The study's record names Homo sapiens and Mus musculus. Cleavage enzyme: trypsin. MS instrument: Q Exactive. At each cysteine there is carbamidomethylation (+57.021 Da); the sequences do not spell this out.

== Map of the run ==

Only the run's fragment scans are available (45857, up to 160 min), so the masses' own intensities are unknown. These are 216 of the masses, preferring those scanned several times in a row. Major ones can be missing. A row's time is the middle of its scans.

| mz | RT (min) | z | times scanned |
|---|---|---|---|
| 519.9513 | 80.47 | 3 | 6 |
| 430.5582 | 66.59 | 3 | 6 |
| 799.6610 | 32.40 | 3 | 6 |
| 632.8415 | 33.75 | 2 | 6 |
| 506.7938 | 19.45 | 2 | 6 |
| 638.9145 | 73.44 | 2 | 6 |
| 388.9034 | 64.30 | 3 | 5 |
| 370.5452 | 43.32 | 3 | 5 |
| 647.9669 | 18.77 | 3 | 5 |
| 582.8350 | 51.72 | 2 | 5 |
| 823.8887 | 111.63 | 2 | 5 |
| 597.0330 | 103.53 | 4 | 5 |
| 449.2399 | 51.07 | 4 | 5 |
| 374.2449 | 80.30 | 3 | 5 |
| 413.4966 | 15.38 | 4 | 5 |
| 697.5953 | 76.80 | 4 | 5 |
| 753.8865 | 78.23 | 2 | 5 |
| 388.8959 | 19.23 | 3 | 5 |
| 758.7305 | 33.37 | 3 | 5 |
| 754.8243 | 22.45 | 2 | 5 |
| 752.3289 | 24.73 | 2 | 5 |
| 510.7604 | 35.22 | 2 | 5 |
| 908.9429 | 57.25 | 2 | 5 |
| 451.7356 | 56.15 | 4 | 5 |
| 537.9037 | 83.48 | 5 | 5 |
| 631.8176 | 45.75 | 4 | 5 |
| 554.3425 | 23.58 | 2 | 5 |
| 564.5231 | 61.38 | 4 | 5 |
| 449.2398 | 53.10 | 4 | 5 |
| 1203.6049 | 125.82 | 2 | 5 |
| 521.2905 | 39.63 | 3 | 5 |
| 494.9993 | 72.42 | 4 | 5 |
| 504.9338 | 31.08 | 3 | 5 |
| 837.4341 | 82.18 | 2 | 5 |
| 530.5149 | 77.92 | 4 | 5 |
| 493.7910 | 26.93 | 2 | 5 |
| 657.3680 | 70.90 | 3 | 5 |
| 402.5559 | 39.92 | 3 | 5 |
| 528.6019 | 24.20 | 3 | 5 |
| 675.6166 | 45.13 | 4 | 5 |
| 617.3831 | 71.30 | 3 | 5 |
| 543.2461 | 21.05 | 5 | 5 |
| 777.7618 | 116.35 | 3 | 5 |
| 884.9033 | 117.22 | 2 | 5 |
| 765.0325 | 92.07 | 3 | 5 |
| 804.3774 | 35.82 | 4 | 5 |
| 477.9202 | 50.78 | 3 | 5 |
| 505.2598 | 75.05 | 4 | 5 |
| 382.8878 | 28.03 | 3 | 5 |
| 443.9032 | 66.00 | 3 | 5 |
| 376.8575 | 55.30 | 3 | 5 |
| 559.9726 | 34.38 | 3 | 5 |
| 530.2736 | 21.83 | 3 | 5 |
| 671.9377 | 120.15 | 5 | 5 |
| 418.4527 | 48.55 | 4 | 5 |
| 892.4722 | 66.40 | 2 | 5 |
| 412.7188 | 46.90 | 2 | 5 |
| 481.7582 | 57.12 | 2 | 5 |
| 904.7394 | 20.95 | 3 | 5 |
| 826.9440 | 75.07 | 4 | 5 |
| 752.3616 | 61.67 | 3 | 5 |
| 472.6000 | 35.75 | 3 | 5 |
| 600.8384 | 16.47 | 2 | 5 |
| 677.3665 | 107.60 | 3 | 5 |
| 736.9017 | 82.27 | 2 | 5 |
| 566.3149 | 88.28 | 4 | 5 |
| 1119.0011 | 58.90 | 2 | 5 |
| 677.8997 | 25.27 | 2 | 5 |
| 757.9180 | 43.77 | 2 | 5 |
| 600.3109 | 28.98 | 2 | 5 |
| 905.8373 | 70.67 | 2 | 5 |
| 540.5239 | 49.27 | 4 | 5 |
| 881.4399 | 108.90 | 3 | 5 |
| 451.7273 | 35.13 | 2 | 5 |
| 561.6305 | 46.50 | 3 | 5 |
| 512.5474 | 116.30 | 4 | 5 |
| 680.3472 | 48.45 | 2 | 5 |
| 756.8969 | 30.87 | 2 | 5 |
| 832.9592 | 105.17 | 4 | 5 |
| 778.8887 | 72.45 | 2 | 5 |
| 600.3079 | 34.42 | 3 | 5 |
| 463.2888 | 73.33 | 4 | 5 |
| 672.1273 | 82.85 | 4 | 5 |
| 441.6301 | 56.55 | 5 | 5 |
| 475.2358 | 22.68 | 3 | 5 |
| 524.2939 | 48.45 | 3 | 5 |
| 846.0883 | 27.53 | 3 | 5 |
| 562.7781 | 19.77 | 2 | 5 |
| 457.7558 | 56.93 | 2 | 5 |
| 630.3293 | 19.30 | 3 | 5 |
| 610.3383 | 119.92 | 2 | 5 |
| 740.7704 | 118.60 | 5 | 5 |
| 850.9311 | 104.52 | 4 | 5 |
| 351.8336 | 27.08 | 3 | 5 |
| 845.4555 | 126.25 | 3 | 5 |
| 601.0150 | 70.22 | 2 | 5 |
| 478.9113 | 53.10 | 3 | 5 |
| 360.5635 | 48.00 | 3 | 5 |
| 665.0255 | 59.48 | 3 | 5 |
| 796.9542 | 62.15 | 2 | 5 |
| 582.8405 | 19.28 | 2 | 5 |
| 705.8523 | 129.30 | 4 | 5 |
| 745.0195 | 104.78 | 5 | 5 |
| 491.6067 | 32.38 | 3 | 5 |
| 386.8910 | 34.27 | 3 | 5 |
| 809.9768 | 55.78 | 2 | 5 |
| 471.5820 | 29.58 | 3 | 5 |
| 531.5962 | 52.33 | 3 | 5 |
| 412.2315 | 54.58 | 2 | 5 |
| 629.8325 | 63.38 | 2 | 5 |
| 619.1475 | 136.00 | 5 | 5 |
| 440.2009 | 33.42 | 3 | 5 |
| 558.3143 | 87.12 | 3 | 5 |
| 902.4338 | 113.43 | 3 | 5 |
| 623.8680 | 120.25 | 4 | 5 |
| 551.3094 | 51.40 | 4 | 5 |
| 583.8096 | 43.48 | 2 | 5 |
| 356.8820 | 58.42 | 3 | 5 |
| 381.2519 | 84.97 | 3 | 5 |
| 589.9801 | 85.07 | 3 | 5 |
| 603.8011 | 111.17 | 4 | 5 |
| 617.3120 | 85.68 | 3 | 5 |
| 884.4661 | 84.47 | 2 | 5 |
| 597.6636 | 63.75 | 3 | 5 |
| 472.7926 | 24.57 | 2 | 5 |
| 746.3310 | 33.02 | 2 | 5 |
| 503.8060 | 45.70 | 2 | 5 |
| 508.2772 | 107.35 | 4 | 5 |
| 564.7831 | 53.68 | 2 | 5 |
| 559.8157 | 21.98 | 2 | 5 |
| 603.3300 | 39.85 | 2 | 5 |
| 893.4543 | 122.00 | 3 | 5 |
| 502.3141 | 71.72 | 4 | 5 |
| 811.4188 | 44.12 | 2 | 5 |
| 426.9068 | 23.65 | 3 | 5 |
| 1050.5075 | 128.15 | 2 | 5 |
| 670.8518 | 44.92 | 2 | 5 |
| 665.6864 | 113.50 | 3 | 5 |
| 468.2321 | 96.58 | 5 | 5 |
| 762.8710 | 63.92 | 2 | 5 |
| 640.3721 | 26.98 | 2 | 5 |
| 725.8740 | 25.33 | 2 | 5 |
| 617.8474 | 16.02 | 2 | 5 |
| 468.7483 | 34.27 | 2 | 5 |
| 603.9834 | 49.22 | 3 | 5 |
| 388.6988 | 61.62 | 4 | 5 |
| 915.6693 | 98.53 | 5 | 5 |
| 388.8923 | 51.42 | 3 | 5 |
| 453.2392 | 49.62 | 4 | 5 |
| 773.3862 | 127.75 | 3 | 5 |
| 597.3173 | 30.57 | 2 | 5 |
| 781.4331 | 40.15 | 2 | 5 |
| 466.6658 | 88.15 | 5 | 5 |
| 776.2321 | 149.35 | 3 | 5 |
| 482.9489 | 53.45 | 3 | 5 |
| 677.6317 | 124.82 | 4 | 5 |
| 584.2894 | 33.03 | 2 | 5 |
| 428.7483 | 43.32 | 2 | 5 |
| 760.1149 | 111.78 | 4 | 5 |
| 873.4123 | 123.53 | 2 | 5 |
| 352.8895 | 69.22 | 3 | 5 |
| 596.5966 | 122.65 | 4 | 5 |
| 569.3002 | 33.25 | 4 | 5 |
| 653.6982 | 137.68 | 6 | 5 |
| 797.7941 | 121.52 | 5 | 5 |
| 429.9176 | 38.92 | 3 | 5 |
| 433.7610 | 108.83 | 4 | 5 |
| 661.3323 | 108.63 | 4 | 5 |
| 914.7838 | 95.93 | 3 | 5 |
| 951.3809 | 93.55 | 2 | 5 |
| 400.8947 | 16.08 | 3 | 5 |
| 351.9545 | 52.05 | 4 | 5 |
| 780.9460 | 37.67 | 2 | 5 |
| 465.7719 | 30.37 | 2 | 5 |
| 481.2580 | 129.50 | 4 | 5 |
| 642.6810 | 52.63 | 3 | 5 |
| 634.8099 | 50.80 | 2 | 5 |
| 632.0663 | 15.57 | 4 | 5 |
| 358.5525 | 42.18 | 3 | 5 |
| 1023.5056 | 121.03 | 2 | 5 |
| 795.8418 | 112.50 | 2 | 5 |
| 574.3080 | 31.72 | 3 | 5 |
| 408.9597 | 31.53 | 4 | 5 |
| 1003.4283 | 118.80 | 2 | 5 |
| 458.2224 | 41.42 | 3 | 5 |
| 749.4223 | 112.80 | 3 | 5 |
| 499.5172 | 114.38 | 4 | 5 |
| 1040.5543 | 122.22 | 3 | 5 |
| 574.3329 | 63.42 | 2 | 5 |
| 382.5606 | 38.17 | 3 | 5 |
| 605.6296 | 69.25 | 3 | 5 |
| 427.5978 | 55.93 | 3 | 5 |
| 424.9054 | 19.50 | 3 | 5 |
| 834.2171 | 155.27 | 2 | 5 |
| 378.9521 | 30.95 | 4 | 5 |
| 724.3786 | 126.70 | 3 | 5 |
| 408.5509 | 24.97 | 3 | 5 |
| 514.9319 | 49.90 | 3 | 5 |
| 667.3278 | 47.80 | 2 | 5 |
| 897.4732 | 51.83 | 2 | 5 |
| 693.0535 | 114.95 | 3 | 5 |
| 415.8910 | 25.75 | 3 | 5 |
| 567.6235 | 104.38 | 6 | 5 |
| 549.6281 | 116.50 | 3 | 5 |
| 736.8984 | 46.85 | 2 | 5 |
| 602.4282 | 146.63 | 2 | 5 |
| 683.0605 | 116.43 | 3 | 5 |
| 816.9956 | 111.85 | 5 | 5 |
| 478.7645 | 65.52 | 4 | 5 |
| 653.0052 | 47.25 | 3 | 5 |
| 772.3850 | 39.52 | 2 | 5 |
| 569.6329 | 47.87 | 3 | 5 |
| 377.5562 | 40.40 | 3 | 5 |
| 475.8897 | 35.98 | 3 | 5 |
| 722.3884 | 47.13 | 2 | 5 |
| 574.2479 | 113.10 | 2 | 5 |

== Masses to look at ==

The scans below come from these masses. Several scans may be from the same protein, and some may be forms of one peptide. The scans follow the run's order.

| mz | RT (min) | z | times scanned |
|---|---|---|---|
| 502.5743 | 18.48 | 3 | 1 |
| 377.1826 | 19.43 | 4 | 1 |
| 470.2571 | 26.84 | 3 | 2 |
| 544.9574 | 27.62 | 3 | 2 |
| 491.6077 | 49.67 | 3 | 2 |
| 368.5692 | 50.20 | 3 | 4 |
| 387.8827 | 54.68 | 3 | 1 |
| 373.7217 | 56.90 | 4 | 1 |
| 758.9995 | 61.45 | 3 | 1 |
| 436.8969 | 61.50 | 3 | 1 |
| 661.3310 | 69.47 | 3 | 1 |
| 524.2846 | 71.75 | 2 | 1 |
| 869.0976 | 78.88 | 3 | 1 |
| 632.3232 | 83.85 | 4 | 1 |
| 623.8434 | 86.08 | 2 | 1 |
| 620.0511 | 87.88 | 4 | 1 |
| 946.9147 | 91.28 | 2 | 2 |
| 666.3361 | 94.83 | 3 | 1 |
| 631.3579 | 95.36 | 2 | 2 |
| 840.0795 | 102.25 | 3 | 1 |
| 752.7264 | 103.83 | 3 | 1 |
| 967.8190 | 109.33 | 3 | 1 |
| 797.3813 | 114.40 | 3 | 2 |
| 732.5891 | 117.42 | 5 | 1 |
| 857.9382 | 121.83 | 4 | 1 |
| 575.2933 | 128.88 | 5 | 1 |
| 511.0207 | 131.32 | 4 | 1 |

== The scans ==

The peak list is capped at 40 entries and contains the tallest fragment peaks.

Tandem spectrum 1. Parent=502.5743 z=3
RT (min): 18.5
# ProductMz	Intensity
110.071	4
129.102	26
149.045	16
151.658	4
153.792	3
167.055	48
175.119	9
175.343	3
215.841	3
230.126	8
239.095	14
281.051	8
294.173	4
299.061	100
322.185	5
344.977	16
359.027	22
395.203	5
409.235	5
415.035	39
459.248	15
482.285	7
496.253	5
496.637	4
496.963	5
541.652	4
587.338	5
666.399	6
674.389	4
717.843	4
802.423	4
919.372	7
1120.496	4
Assigned peaks:
ion	m/z
y1 +R	175.119
y2 +F	322.185
y3 +H	459.248
y3++	230.126
y4 +K	587.338
y4++	294.173
y6++ +SD	395.203
y12++	717.843
b9	919.372
imm H	110.071
Candidate sequences:
1. ATDRGSESDKHFR: secure
From: Dynamin-like GTPase OPA1, mitochondrial (OPA1, O60313)

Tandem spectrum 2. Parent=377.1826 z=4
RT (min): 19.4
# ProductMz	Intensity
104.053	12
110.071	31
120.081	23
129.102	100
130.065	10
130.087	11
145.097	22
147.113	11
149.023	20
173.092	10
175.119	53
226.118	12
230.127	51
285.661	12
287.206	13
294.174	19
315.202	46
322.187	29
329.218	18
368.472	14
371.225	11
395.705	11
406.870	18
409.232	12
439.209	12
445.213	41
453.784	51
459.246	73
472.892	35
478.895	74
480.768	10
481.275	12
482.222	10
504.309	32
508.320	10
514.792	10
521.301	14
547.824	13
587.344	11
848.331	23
Same neutral mass as scan 1, in a different charge state. The peaks in common include scan 1's y1, y2, y3, y3++, y4 and y4++.
Assigned peaks:
ion	m/z
y1 +R	175.119
y2 +F	322.187
y3 +H	459.246
y3++	230.127
y4 +K	587.344
y4++	294.174
y10+++	406.870
y11+++ +D	445.213
y12+++ +T	478.895
b2 +AT	173.092
y4-NH3++	285.661
a2	145.097
imm H	110.071
imm F	120.081
Candidate sequences:
1. ATDRGSESDKHFR: secure
From: Dynamin-like GTPase OPA1, mitochondrial (OPA1, O60313)

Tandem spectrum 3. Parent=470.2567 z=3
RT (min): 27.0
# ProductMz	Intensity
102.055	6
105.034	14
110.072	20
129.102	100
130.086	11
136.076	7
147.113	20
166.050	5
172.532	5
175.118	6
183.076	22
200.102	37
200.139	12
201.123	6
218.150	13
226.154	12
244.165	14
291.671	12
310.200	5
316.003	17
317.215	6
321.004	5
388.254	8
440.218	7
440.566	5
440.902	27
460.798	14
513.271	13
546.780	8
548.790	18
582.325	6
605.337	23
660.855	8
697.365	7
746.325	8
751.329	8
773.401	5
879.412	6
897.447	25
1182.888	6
Assigned peaks:
ion	m/z
y1 +K	147.113
y2 +A	218.150
y3 +V	317.215
y4 +A	388.254
y6++ +GH	291.671
y7 +D	697.365
y9 +AE	897.447
y10++ +K	513.271
y11++ +A	548.790
y12++ +L	605.337
b2 +AQ	200.102
b11++	546.780
y1-H2O	129.102
y1-NH3	130.086
y2-H2O	200.139
y2-NH3	201.123
y9-H2O++	440.218
y13-NH3++	660.855
b2-NH3	183.076
imm E	102.055
imm H	110.072
Candidate sequences:
1. AQLAKAEDGHAVAK: secure
From: Lamin-B2 (LMNB2, Q03252)

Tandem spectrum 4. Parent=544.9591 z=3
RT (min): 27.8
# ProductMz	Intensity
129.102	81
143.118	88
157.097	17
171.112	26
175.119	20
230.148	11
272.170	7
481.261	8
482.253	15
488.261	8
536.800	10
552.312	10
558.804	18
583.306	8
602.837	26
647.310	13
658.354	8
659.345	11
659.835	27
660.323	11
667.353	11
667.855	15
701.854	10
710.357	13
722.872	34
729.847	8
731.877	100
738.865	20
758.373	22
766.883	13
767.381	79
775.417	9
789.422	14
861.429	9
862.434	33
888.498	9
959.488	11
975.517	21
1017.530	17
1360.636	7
Assigned peaks:
ion	m/z
y1 +R	175.119
y5	647.310
y7 +SK	862.434
y8 +L	975.517
y8++	488.261
y9++ +K	552.312
y10++ +T	602.837
y11++ +E	667.353
y12++ +E	731.877
b2 +AV	171.112
y6-NH3	758.373
y11-H2O++	658.354
y12-H2O++	722.872
a2	143.118
TK internal	230.148
y11++ isotope	667.855
Candidate sequences:
1. AVEETKLSKENQTR: secure
From: Sarcolemmal membrane-associated protein (SLMAP, Q14BN4)

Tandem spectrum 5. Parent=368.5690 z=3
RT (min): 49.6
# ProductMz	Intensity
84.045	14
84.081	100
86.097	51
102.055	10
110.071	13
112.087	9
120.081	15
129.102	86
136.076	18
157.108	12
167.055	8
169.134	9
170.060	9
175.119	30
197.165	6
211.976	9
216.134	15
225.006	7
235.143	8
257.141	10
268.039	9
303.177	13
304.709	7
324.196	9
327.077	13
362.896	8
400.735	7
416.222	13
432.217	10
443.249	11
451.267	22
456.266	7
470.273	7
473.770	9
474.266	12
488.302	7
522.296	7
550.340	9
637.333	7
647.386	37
Assigned peaks:
ion	m/z
y1 +R	175.119
y3 +YL	451.267
y4 +V	550.340
y5 +P	647.386
y5++	324.196
y8++ +LSK	488.302
y1-H2O	157.108
prec-NH3+++	362.896
imm K-NH3	84.081
imm L/I	86.097
imm R-NH3	112.087
imm Y	136.076
Candidate sequences:
1. KLSKPVYLR: secure
From: LYR motif-containing protein 1 (LYRM1, O43325)

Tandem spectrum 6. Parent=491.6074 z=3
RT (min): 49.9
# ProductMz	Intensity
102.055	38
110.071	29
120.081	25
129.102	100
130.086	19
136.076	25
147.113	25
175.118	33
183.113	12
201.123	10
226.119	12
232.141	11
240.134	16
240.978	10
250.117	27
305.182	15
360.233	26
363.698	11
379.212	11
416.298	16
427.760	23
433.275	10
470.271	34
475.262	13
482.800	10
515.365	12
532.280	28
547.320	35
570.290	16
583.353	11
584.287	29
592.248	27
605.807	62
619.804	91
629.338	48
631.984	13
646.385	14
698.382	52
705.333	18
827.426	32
Assigned peaks:
ion	m/z
y1 +K	147.113
y3 +SA	305.182
y4 +K	433.275
y5 +N	547.320
y6 +V	646.385
b4	470.271
b5 +L	583.353
b6 +D	698.382
b7 +E	827.426
y1-H2O	129.102
y1-NH3	130.086
y2-NH3	201.123
y7-H2O++	379.212
imm E	102.055
Candidate sequences:
1. LRAELDEVNKSAK: secure
From: Lamin-B2 (LMNB2, Q03252)

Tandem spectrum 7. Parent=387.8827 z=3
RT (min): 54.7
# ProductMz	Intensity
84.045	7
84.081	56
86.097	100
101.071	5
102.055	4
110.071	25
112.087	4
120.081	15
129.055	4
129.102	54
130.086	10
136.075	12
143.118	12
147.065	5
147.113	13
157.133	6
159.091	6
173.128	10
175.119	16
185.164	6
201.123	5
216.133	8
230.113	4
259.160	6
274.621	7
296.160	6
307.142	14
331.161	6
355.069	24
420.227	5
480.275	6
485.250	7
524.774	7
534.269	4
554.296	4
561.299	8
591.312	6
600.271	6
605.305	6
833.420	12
Assigned peaks:
ion	m/z
y1 +K	147.113
y2 +C	307.142
y3 +I	420.227
y4 +N	534.269
y5 +A	605.305
y7 +DL	833.420
y9++ +SK	524.774
b2 +IS	201.123
y1-H2O	129.102
y1-NH3	130.086
a2	173.128
SKD internal	331.161
imm K-NH3	84.081
imm L/I	86.097
Candidate sequences:
1. ISKDLANICK: secure
From: Complex I assembly factor TIMMDC1, mitochondrial (TIMMDC1, Q9NPL8)

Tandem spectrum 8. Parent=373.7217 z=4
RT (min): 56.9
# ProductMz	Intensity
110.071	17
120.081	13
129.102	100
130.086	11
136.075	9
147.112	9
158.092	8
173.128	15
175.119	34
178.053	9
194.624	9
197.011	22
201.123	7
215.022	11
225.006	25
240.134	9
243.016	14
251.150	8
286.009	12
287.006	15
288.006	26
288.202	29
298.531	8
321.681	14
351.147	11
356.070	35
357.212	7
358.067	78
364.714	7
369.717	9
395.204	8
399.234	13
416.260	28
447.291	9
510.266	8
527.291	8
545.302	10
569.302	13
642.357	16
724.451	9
Assigned peaks:
ion	m/z
y1 +R	175.119
y2 +L	288.202
y3 +Q	416.260
y4 +E	545.302
y5 +P	642.357
y5++	321.681
y9++	569.302
y1-NH3	158.092
y3-NH3	399.234
y4-H2O	527.291
HEK internal	395.204
imm H	110.071
Candidate sequences:
1. LKLHEKTPEQLR: secure
From: Medium-chain acyl-CoA ligase ACSF2, mitochondrial (ACSF2, Q96CM8)

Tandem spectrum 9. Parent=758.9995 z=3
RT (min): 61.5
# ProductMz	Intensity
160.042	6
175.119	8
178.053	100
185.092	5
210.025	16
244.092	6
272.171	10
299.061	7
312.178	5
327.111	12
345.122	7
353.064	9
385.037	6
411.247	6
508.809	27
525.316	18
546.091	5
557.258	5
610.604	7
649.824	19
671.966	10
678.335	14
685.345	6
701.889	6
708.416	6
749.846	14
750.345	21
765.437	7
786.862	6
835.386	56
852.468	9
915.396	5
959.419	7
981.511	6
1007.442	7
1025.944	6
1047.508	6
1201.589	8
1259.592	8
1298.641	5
Assigned peaks:
ion	m/z
y1 +R	175.119
y2 +P	272.171
y5 +PGV	525.316
y6 +C	685.345
y10	1047.508
y12 +PG	1201.589
y13 +P	1298.641
y13++	649.824
y14++ +G	678.335
y16++ +GC	786.862
y17++ +P	835.386
y18++ +C	915.396
y20++ +PS	1007.442
y20+++	671.966
b3-H2O	244.092
PSC-H2O internal	327.111
PSC internal	345.122
Candidate sequences:
1. SSSPSCPGCGPPGPGAHCPGVPR: secure
From: Isoform 2 of 5'-nucleotidase domain-containing protein 2 (NT5DC2, Q9H857-2)

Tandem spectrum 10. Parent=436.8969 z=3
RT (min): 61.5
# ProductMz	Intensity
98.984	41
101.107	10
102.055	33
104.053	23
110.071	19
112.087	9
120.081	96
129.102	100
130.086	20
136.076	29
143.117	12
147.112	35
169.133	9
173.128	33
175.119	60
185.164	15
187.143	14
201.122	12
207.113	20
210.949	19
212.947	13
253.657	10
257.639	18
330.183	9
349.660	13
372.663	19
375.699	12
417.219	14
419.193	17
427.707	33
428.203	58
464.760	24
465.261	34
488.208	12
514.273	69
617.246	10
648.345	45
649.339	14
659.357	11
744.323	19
Assigned peaks:
ion	m/z
y1 +R	175.119
y3 +QN	417.219
y4 +P	514.273
y4++	257.639
b5	648.345
imm R-NH3	112.087
imm F	120.081
imm Y	136.076
Candidate sequences:
1. IRTYNFPQNR: probable
From: Peptide chain release factor 1-like, mitochondrial (MTRF1L, Q9UGC7)

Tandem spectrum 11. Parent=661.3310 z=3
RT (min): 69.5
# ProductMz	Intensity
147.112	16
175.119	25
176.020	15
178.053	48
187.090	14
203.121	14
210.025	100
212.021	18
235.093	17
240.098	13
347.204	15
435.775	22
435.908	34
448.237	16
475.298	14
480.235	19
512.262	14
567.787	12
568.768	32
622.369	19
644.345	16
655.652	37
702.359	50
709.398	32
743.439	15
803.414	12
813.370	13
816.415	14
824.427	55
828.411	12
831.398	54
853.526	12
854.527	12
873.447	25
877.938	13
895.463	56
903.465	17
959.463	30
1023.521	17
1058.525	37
Assigned peaks:
ion	m/z
y1 +R	175.119
y3 +AT	347.204
y4 +K	475.298
y5 +F	622.369
y6 +S	709.398
y7 +D	824.427
y8 +A	895.463
y8++	448.237
y9 +Q	1023.521
y9++	512.262
b6	702.359
b7 +E	831.398
b8 +Q	959.463
b8++	480.235
a2	203.121
a7	803.414
prec-NH3+++	655.652
Candidate sequences:
1. MVRESVEQQADSFKATR: secure
From: Dynamin-like GTPase OPA1, mitochondrial (OPA1, O60313)

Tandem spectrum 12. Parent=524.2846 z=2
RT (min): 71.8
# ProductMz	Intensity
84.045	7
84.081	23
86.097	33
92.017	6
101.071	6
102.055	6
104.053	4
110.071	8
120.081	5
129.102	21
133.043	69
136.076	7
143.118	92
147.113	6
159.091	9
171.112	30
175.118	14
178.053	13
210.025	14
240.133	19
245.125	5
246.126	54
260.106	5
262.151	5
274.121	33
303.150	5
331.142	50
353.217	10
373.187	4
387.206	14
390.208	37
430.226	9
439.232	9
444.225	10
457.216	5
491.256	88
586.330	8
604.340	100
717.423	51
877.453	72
Assigned peaks:
ion	m/z
y1 +R	175.118
y2 +S	262.151
y4 +GA	390.208
y5 +T	491.256
y6 +L	604.340
y7 +L	717.423
y8 +C	877.453
y8++	439.232
b2 +AV	171.112
b3 +C	331.142
b4 +L	444.225
y2-NH3	245.125
y6-H2O	586.330
y8-H2O++	430.226
a2	143.118
a3	303.150
CL-CO internal	246.126
VC internal	260.106
CL internal	274.121
VCL internal	373.187
CLL internal	387.206
imm L/I	86.097
imm C(cam)	133.043
Candidate sequences:
1. AVCLLTGASR: secure
From: Sepiapterin reductase (SPR, P35270)

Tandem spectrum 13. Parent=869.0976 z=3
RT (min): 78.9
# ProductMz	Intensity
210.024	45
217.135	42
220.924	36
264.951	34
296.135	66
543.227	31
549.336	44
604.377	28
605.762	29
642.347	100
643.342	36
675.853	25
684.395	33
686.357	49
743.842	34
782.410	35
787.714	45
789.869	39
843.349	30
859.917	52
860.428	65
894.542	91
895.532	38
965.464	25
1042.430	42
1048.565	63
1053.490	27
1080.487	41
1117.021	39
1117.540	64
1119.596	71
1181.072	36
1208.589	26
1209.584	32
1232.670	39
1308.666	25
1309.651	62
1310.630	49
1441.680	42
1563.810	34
Assigned peaks:
ion	m/z
y5	604.377
y9	1048.565
y10 +A	1119.596
y11 +L	1232.670
y14 +PAY	1563.810
y14++	782.410
y19++	1117.021
y20++ +K	1181.072
y20+++	787.714
b8	1042.430
b10++ +PA	605.762
b12++ +YL	743.842
a2	217.135
Candidate sequences:
1. MLKCNEEHPAYLASDEITTVRK: probable
From: Dynamin-like GTPase OPA1, mitochondrial (OPA1, O60313)

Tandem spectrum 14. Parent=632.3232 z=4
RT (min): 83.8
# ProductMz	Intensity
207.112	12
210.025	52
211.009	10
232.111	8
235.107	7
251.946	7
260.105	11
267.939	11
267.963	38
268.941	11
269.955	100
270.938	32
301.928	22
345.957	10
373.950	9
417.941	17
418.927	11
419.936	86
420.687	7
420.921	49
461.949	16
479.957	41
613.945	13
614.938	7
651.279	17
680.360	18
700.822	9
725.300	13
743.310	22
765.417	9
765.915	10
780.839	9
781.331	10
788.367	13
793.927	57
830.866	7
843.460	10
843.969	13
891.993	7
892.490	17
Assigned peaks:
ion	m/z
y5	725.300
b11++	680.360
b15-H2O++	891.993
b15-NH3++	892.490
Candidate sequences:
1. QWFVNLKGERTISQLENFCR picked at isotope +1: outside chance
From: PAX3- and PAX7-binding protein 1 (Paxbp1, P58501, Mus musculus), if the peptide is right

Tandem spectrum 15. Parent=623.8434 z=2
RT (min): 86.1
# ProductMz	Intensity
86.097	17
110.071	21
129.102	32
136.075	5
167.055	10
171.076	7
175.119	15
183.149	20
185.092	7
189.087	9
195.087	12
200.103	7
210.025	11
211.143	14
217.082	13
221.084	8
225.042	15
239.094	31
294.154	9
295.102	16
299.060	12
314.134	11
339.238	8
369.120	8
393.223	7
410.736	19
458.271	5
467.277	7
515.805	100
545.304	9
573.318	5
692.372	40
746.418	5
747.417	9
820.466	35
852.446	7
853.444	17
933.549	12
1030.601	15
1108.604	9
Assigned peaks:
ion	m/z
y1 +R	175.119
y4 +QIE	545.304
y5 +F	692.372
y6 +K	820.466
y6++	410.736
y7 +L	933.549
y7++	467.277
y8 +P	1030.601
y8++	515.805
y9++ +D	573.318
b2 +TD	217.082
b3 +P	314.134
y7-H2O++	458.271
a2	189.087
PL-CO internal	183.149
PL internal	211.143
PLK internal	339.238
imm L/I	86.097
Candidate sequences:
1. TDPLKFQIER: secure
From: Large ribosomal subunit protein bL19m (MRPL19, P49406)

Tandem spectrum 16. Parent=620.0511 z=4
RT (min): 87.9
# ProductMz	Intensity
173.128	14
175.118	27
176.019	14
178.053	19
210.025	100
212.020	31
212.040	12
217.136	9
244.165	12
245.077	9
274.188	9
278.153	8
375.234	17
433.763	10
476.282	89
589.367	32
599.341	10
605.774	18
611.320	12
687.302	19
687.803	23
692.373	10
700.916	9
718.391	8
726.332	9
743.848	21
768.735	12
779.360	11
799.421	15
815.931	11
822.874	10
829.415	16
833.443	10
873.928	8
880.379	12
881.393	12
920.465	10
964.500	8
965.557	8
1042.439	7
Relative to scan 13, the neutral mass is about 128.10 Da lighter. Recurring here: scan 13's b8, b10++ and b12++. Moved by the same mass: scan 13's y5 to 476.282 (y4 here), y9 to 920.465 (y8 here).
Assigned peaks:
ion	m/z
y1 +R	175.118
y2 +V	274.188
y3 +T	375.234
y4 +T	476.282
y5 +I	589.367
y7 +DE	833.443
y8 +S	920.465
b8	1042.439
b10++ +PA	605.774
b11++ +Y	687.302
b12++ +L	743.848
b13++ +A	779.360
b14++ +S	822.874
b15++ +D	880.379
a2	217.136
DE internal	245.077
b11++ isotope	687.803
Candidate sequences:
1. MLKCNEEHPAYLASDEITTVR: secure
From: Dynamin-like GTPase OPA1, mitochondrial (OPA1, O60313)

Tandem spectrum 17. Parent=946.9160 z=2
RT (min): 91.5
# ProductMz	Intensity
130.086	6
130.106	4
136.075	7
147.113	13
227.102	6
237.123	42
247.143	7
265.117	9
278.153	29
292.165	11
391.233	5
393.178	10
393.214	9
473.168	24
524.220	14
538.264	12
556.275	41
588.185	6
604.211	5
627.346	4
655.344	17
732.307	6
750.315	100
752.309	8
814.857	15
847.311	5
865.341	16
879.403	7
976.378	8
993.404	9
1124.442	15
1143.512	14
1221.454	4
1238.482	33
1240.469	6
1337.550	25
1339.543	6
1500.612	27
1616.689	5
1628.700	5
Assigned peaks:
ion	m/z
y1 +K	147.113
y2 +M	278.153
y3 +D	393.178
y4 +M	524.220
y6 +PE	750.315
y7 +D	865.341
y8 +Q	993.404
y9 +M	1124.442
y10 +N	1238.482
y11 +V	1337.550
y12 +Y	1500.612
y13 +K	1628.700
y13++	814.857
b2 +TY	265.117
b3 +K	393.214
b4 +Y	556.275
b5 +V	655.344
b9	1143.512
y1-NH3	130.086
y6-H2O	732.307
y8-NH3	976.378
y10-NH3	1221.454
b4-H2O	538.264
a2	237.123
a5	627.346
PE internal	227.102
YK internal	292.165
KYV internal	391.233
DPEM internal	473.168
PEMDM internal	604.211
imm Y	136.075
Candidate sequences:
1. TYKYVNMQDPEMDMK: secure
From: NADH dehydrogenase [ubiquinone] iron-sulfur protein 8, mitochondrial (NDUFS8, O00217)

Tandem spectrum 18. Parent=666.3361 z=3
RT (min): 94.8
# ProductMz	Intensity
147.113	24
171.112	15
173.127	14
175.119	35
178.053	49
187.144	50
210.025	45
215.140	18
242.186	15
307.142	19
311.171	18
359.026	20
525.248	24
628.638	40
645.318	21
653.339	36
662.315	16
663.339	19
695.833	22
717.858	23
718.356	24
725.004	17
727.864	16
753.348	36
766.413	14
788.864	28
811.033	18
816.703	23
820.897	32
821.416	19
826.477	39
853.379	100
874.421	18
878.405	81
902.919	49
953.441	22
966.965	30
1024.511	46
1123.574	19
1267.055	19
Assigned peaks:
ion	m/z
y1 +K	147.113
y2 +C	307.142
y4 +AF	525.248
y5 +K	653.339
y8 +EEI	1024.511
y9 +V	1123.574
y11++ +TT	663.339
y12++ +E	727.864
y14++ +GE	820.897
y15++ +D	878.405
y16+++ +K	628.638
b2 +LK	242.186
b8	874.421
Candidate sequences:
1. LKDGEETTVEEIKAFCK: secure
From: Medium-chain acyl-CoA ligase ACSF2, mitochondrial (ACSF2, Q96CM8)

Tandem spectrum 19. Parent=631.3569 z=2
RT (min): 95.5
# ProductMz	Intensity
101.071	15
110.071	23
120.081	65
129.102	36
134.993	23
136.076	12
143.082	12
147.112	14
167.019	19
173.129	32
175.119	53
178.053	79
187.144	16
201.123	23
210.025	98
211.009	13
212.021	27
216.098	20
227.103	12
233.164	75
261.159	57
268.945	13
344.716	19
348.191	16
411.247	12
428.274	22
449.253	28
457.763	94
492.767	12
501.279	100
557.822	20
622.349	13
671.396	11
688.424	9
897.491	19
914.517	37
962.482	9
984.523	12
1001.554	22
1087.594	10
Assigned peaks:
ion	m/z
y1 +R	175.119
y3 +PR	428.274
y5 +FI	688.424
y5++	344.716
y7 +PE	914.517
y7++	457.763
y8 +S	1001.554
y8++	501.279
y9++ +L	557.822
b2 +FL	261.159
b3 +S	348.191
b9	1087.594
y3-NH3	411.247
y5-NH3	671.396
y7-NH3	897.491
y7-NH3++	449.253
y8-NH3	984.523
y8-NH3++	492.767
a2	233.164
prec-H2O++	622.349
LS-CO internal	173.129
LS internal	201.123
PE internal	227.103
imm F	120.081
Candidate sequences:
1. FLSPEFIPRR: secure
From: Large ribosomal subunit protein bL19m (MRPL19, P49406)

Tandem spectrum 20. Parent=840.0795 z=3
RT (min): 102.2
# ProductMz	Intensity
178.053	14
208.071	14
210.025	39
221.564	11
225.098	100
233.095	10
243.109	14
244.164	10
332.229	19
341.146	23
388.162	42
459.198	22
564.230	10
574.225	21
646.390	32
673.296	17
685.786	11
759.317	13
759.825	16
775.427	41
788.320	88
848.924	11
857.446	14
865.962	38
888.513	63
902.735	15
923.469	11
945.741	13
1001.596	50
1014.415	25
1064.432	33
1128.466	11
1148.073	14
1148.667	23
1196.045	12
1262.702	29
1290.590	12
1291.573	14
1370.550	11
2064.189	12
Assigned peaks:
ion	m/z
y3 +GKK	332.229
y6 +SNL	646.390
y7 +E	775.427
y8 +L	888.513
y9 +L	1001.596
y10 +F	1148.667
y11 +N	1262.702
y15++	865.962
y16++ +D	923.469
b2 +SH	225.098
b3 +Y	388.162
b4 +A	459.198
b5 +D	574.225
b6 +V	673.296
b7 +D	788.320
b9 +PE	1014.415
b10 +N	1128.466
b12 +QN	1370.550
b12++	685.786
b13++ +F	759.317
y15-NH3++	857.446
NQ internal	243.109
PEN internal	341.146
Candidate sequences:
1. SHYADVDPENQNFLLESNLGKK: secure
From: Sodium-coupled neutral amino acid symporter 2 (SLC38A2, Q96QD8)

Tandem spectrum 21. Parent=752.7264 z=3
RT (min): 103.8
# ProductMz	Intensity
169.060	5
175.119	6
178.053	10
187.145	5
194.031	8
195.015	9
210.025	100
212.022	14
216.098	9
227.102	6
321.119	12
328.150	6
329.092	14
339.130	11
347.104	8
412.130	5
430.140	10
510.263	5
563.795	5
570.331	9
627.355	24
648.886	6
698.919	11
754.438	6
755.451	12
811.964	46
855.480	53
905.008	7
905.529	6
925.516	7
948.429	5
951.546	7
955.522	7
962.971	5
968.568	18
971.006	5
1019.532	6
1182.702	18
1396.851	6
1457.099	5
Assigned peaks: nothing assigned
Candidate sequences: unidentified

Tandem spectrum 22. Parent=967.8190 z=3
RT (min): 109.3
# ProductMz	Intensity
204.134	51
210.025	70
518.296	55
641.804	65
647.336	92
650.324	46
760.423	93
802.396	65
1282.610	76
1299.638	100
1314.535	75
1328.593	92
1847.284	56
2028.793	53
Assigned peaks:
ion	m/z
y2 +GK	204.134
y5 +SNL	518.296
y6 +E	647.336
y7 +L	760.423
b12	1299.638
b12++	650.324
b12-NH3	1282.610
b12-NH3++	641.804
Candidate sequences:
1. QAALKSHYADVDPENQNFLLESNLGK: uncertain
From: Sodium-coupled neutral amino acid symporter 2 (SLC38A2, Q96QD8), if the peptide is right

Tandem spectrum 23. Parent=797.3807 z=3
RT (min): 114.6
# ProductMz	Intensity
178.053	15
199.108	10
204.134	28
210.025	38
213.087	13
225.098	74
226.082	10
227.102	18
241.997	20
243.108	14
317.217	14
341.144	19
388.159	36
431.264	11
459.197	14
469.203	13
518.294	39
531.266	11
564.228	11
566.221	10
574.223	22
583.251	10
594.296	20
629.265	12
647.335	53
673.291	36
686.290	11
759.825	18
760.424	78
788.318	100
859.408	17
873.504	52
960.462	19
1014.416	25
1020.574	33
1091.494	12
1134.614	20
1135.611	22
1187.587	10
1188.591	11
Against scan 20, the neutral mass is about 128.10 Da lighter. Shared peaks include scan 20's b2, b3, b4, b5, b6, b7 and b9. Shifted by that mass: that scan's y3 to 204.134 (y2 here), y6 to 518.294 (y5 here), y7 to 647.335 (y6 here), y8 to 760.424 (y7 here), y9 to 873.504 (y8 here).
Assigned peaks:
ion	m/z
y2 +GK	204.134
y3 +L	317.217
y4 +N	431.264
y5 +S	518.294
y6 +E	647.335
y7 +L	760.424
y8 +L	873.504
y9 +F	1020.574
y10 +N	1134.614
b2 +SH	225.098
b3 +Y	388.159
b4 +A	459.197
b5 +D	574.223
b6 +V	673.291
b7 +D	788.318
b9 +PE	1014.416
PE-CO internal	199.108
DP internal	213.087
PE internal	227.102
NQ internal	243.108
PEN internal	341.144
PENQ internal	469.203
y10 isotope	1135.611
Candidate sequences:
1. SHYADVDPENQNFLLESNLGK: secure
From: Sodium-coupled neutral amino acid symporter 2 (SLC38A2, Q96QD8)

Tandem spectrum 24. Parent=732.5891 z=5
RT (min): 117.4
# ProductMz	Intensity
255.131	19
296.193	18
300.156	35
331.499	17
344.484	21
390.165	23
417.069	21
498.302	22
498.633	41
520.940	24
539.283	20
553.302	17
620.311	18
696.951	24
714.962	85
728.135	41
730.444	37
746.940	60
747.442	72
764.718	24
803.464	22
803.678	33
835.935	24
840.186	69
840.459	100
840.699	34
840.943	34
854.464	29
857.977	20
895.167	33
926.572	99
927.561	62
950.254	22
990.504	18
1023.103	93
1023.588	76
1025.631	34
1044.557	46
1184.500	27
Assigned peaks:
ion	m/z
y6	730.444
y8 +PV	926.572
y9 +V	1025.631
y13++	746.940
y13+++	498.302
y18++	1023.103
b3 +DAL	300.156
PEY internal	390.165
PVVQE internal	553.302
y13+++ isotope	498.633
y13++ isotope	747.442
Candidate sequences:
1. DALPEYSTFDVNMKPVVQEPNQKVPVNELKVK picked at isotope +3: uncertain
From: Large ribosomal subunit protein bL19m (MRPL19, P49406), if the peptide is right

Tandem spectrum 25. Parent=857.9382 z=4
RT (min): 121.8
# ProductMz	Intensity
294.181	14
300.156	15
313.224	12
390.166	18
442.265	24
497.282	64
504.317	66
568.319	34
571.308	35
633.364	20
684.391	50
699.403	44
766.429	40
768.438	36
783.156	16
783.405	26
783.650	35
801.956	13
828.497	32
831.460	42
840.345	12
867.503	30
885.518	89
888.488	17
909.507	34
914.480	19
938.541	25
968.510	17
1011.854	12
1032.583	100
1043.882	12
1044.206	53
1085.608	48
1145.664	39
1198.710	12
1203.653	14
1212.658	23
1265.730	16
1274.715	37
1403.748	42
Assigned peaks:
ion	m/z
y6	699.403
y11	1265.730
y11++	633.364
y16++	909.507
y25+++	968.510
y27+++ +PE	1043.882
y27++++	783.156
b3 +DAL	300.156
y27++++ isotope	783.405
y27++++ 2nd isotope	783.650
Candidate sequences:
1. DALPEYSTFDVNMKPVVQEPNQKVPVNELK: uncertain
From: Large ribosomal subunit protein bL19m (MRPL19, P49406), if the peptide is right
Probably mixed in: IAKEEIFGPVQPLFK (2+, m/z 858.49): y2 294.181, b3 313.224, b4 442.265, y4 504.317, b5 571.308, b6 684.391, y7 828.497, b7 831.460, y8 885.518, b8 888.488, y11 1274.715

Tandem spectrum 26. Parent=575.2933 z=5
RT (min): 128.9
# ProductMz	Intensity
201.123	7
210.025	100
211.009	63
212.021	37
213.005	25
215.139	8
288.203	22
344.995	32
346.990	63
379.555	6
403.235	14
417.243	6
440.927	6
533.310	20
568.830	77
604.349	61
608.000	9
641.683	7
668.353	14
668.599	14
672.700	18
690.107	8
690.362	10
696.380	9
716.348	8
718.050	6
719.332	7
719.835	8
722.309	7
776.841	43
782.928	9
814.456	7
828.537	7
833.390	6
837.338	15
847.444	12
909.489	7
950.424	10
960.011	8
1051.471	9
Assigned peaks:
ion	m/z
y2 +LR	288.203
y3 +E	417.243
y8++	533.310
y9++ +A	568.830
y9+++	379.555
y10++ +A	604.349
y10+++	403.235
y11+++ +L	440.927
y13++ +ED	782.928
y14++ +E	847.444
y15+++ +K	608.000
y16+++ +T	641.683
b6	722.309
b7 +D	837.338
b8 +L	950.424
b9 +T	1051.471
b12++ +KEE	719.332
b13++ +D	776.841
b14++ +L	833.390
LT internal	215.139
b12++ isotope	719.835
Candidate sequences:
1. DSSREFDLTKEEDLAALRHEIELR: secure
From: Dynamin-like GTPase OPA1, mitochondrial (OPA1, O60313)

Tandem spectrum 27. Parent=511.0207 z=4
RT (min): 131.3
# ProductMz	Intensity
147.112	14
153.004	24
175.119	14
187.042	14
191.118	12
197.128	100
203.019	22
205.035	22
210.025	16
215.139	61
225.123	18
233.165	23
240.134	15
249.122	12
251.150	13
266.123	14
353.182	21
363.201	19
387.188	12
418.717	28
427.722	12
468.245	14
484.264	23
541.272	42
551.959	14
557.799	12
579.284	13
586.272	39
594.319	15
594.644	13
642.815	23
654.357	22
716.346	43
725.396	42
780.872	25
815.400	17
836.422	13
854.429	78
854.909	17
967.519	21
Assigned peaks:
ion	m/z
y1 +K	147.112
y4 +HQE	541.272
y5 +L	654.357
y6 +A	725.396
y6++	363.201
y7 +E	854.429
y7++	427.722
y8 +I	967.519
y8++	484.264
y9++ +F	557.799
b10++	594.319
y3-NH3	387.188
y7-H2O	836.422
y7-H2O++	418.717
b2-H2O	225.123
b3-H2O	353.182
a2	215.139
LH internal	251.150
HQ internal	266.123
Candidate sequences:
1. EIQEKLDAFIEALHQEK: probable
From: Dynamin-like GTPase OPA1, mitochondrial (OPA1, O60313)

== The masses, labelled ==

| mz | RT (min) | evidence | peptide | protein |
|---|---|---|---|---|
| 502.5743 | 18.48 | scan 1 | ATDRGSESDKHFR | OPA1 |
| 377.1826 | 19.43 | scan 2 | ATDRGSESDKHFR | OPA1 |
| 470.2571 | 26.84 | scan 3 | AQLAKAEDGHAVAK | LMNB2 |
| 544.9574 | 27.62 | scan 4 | AVEETKLSKENQTR | SLMAP |
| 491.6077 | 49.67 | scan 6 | LRAELDEVNKSAK | LMNB2 |
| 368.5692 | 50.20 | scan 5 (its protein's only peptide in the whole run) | KLSKPVYLR | LYRM1 (rests on one peptide) |
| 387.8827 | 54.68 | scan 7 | ISKDLANICK | TIMMDC1 |
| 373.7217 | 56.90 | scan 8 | LKLHEKTPEQLR | ACSF2 |
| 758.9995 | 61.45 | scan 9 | SSSPSCPGCGPPGPGAHCPGVPR | NT5DC2 |
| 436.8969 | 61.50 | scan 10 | IRTYNFPQNR | MTRF1L |
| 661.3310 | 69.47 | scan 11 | MVRESVEQQADSFKATR | OPA1 |
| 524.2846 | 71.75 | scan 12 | AVCLLTGASR | SPR |
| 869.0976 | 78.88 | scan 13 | MLKCNEEHPAYLASDEITTVRK | OPA1 |
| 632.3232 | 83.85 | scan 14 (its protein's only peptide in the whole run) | QWFVNLKGERTISQLENFCR picked at isotope +1 (only a guess) | Paxbp1, if the peptide is right (rests on one peptide) |
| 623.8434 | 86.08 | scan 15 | TDPLKFQIER | MRPL19 |
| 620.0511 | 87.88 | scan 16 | MLKCNEEHPAYLASDEITTVR | OPA1 |
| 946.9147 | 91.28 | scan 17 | TYKYVNMQDPEMDMK | NDUFS8 |
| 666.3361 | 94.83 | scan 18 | LKDGEETTVEEIKAFCK | ACSF2 |
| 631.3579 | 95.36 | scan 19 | FLSPEFIPRR | MRPL19 |
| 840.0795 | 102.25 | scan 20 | SHYADVDPENQNFLLESNLGKK | SLC38A2 |
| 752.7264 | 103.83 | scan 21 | not assigned | - |
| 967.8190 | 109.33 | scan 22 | QAALKSHYADVDPENQNFLLESNLGK (uncertain) | SLC38A2, if the peptide is right |
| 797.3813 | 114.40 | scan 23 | SHYADVDPENQNFLLESNLGK | SLC38A2 |
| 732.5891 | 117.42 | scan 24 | DALPEYSTFDVNMKPVVQEPNQKVPVNELKVK picked at isotope +3 (uncertain) | MRPL19, if the peptide is right |
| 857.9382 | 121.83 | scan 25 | DALPEYSTFDVNMKPVVQEPNQKVPVNELK (uncertain) | MRPL19, if the peptide is right |
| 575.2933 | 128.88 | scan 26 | DSSREFDLTKEEDLAALRHEIELR | OPA1 |
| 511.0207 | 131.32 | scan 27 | EIQEKLDAFIEALHQEK | OPA1 |

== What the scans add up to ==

- Scans 1, 2, 11, 13, 16, 26 and 27: 6 peptides of Dynamin-like GTPase OPA1, mitochondrial (OPA1, O60313). These scans cover residues 195-207, 343-366, 555-571, 798-819 and 944-960 of its 960 residues.
- Scans 3 and 6: 2 peptides of Lamin-B2 (LMNB2, Q03252). These scans cover residues 124-136 and 182-195 of its 620 residues.
- Scans 8 and 18: 2 peptides of Medium-chain acyl-CoA ligase ACSF2, mitochondrial (ACSF2, Q96CM8). These scans cover residues 291-302 and 558-574 of its 615 residues.
- Scans 15 and 19: 2 peptides of Large ribosomal subunit protein bL19m (MRPL19, P49406). These scans cover residues 75-84 and 87-96 of its 292 residues. Scans 24 and 25 may belong here too.
- Scans 20 and 23: 2 peptides of Sodium-coupled neutral amino acid symporter 2 (SLC38A2, Q96QD8). These scans cover residues 39-60 of its 506 residues. Scan 22 may belong here too.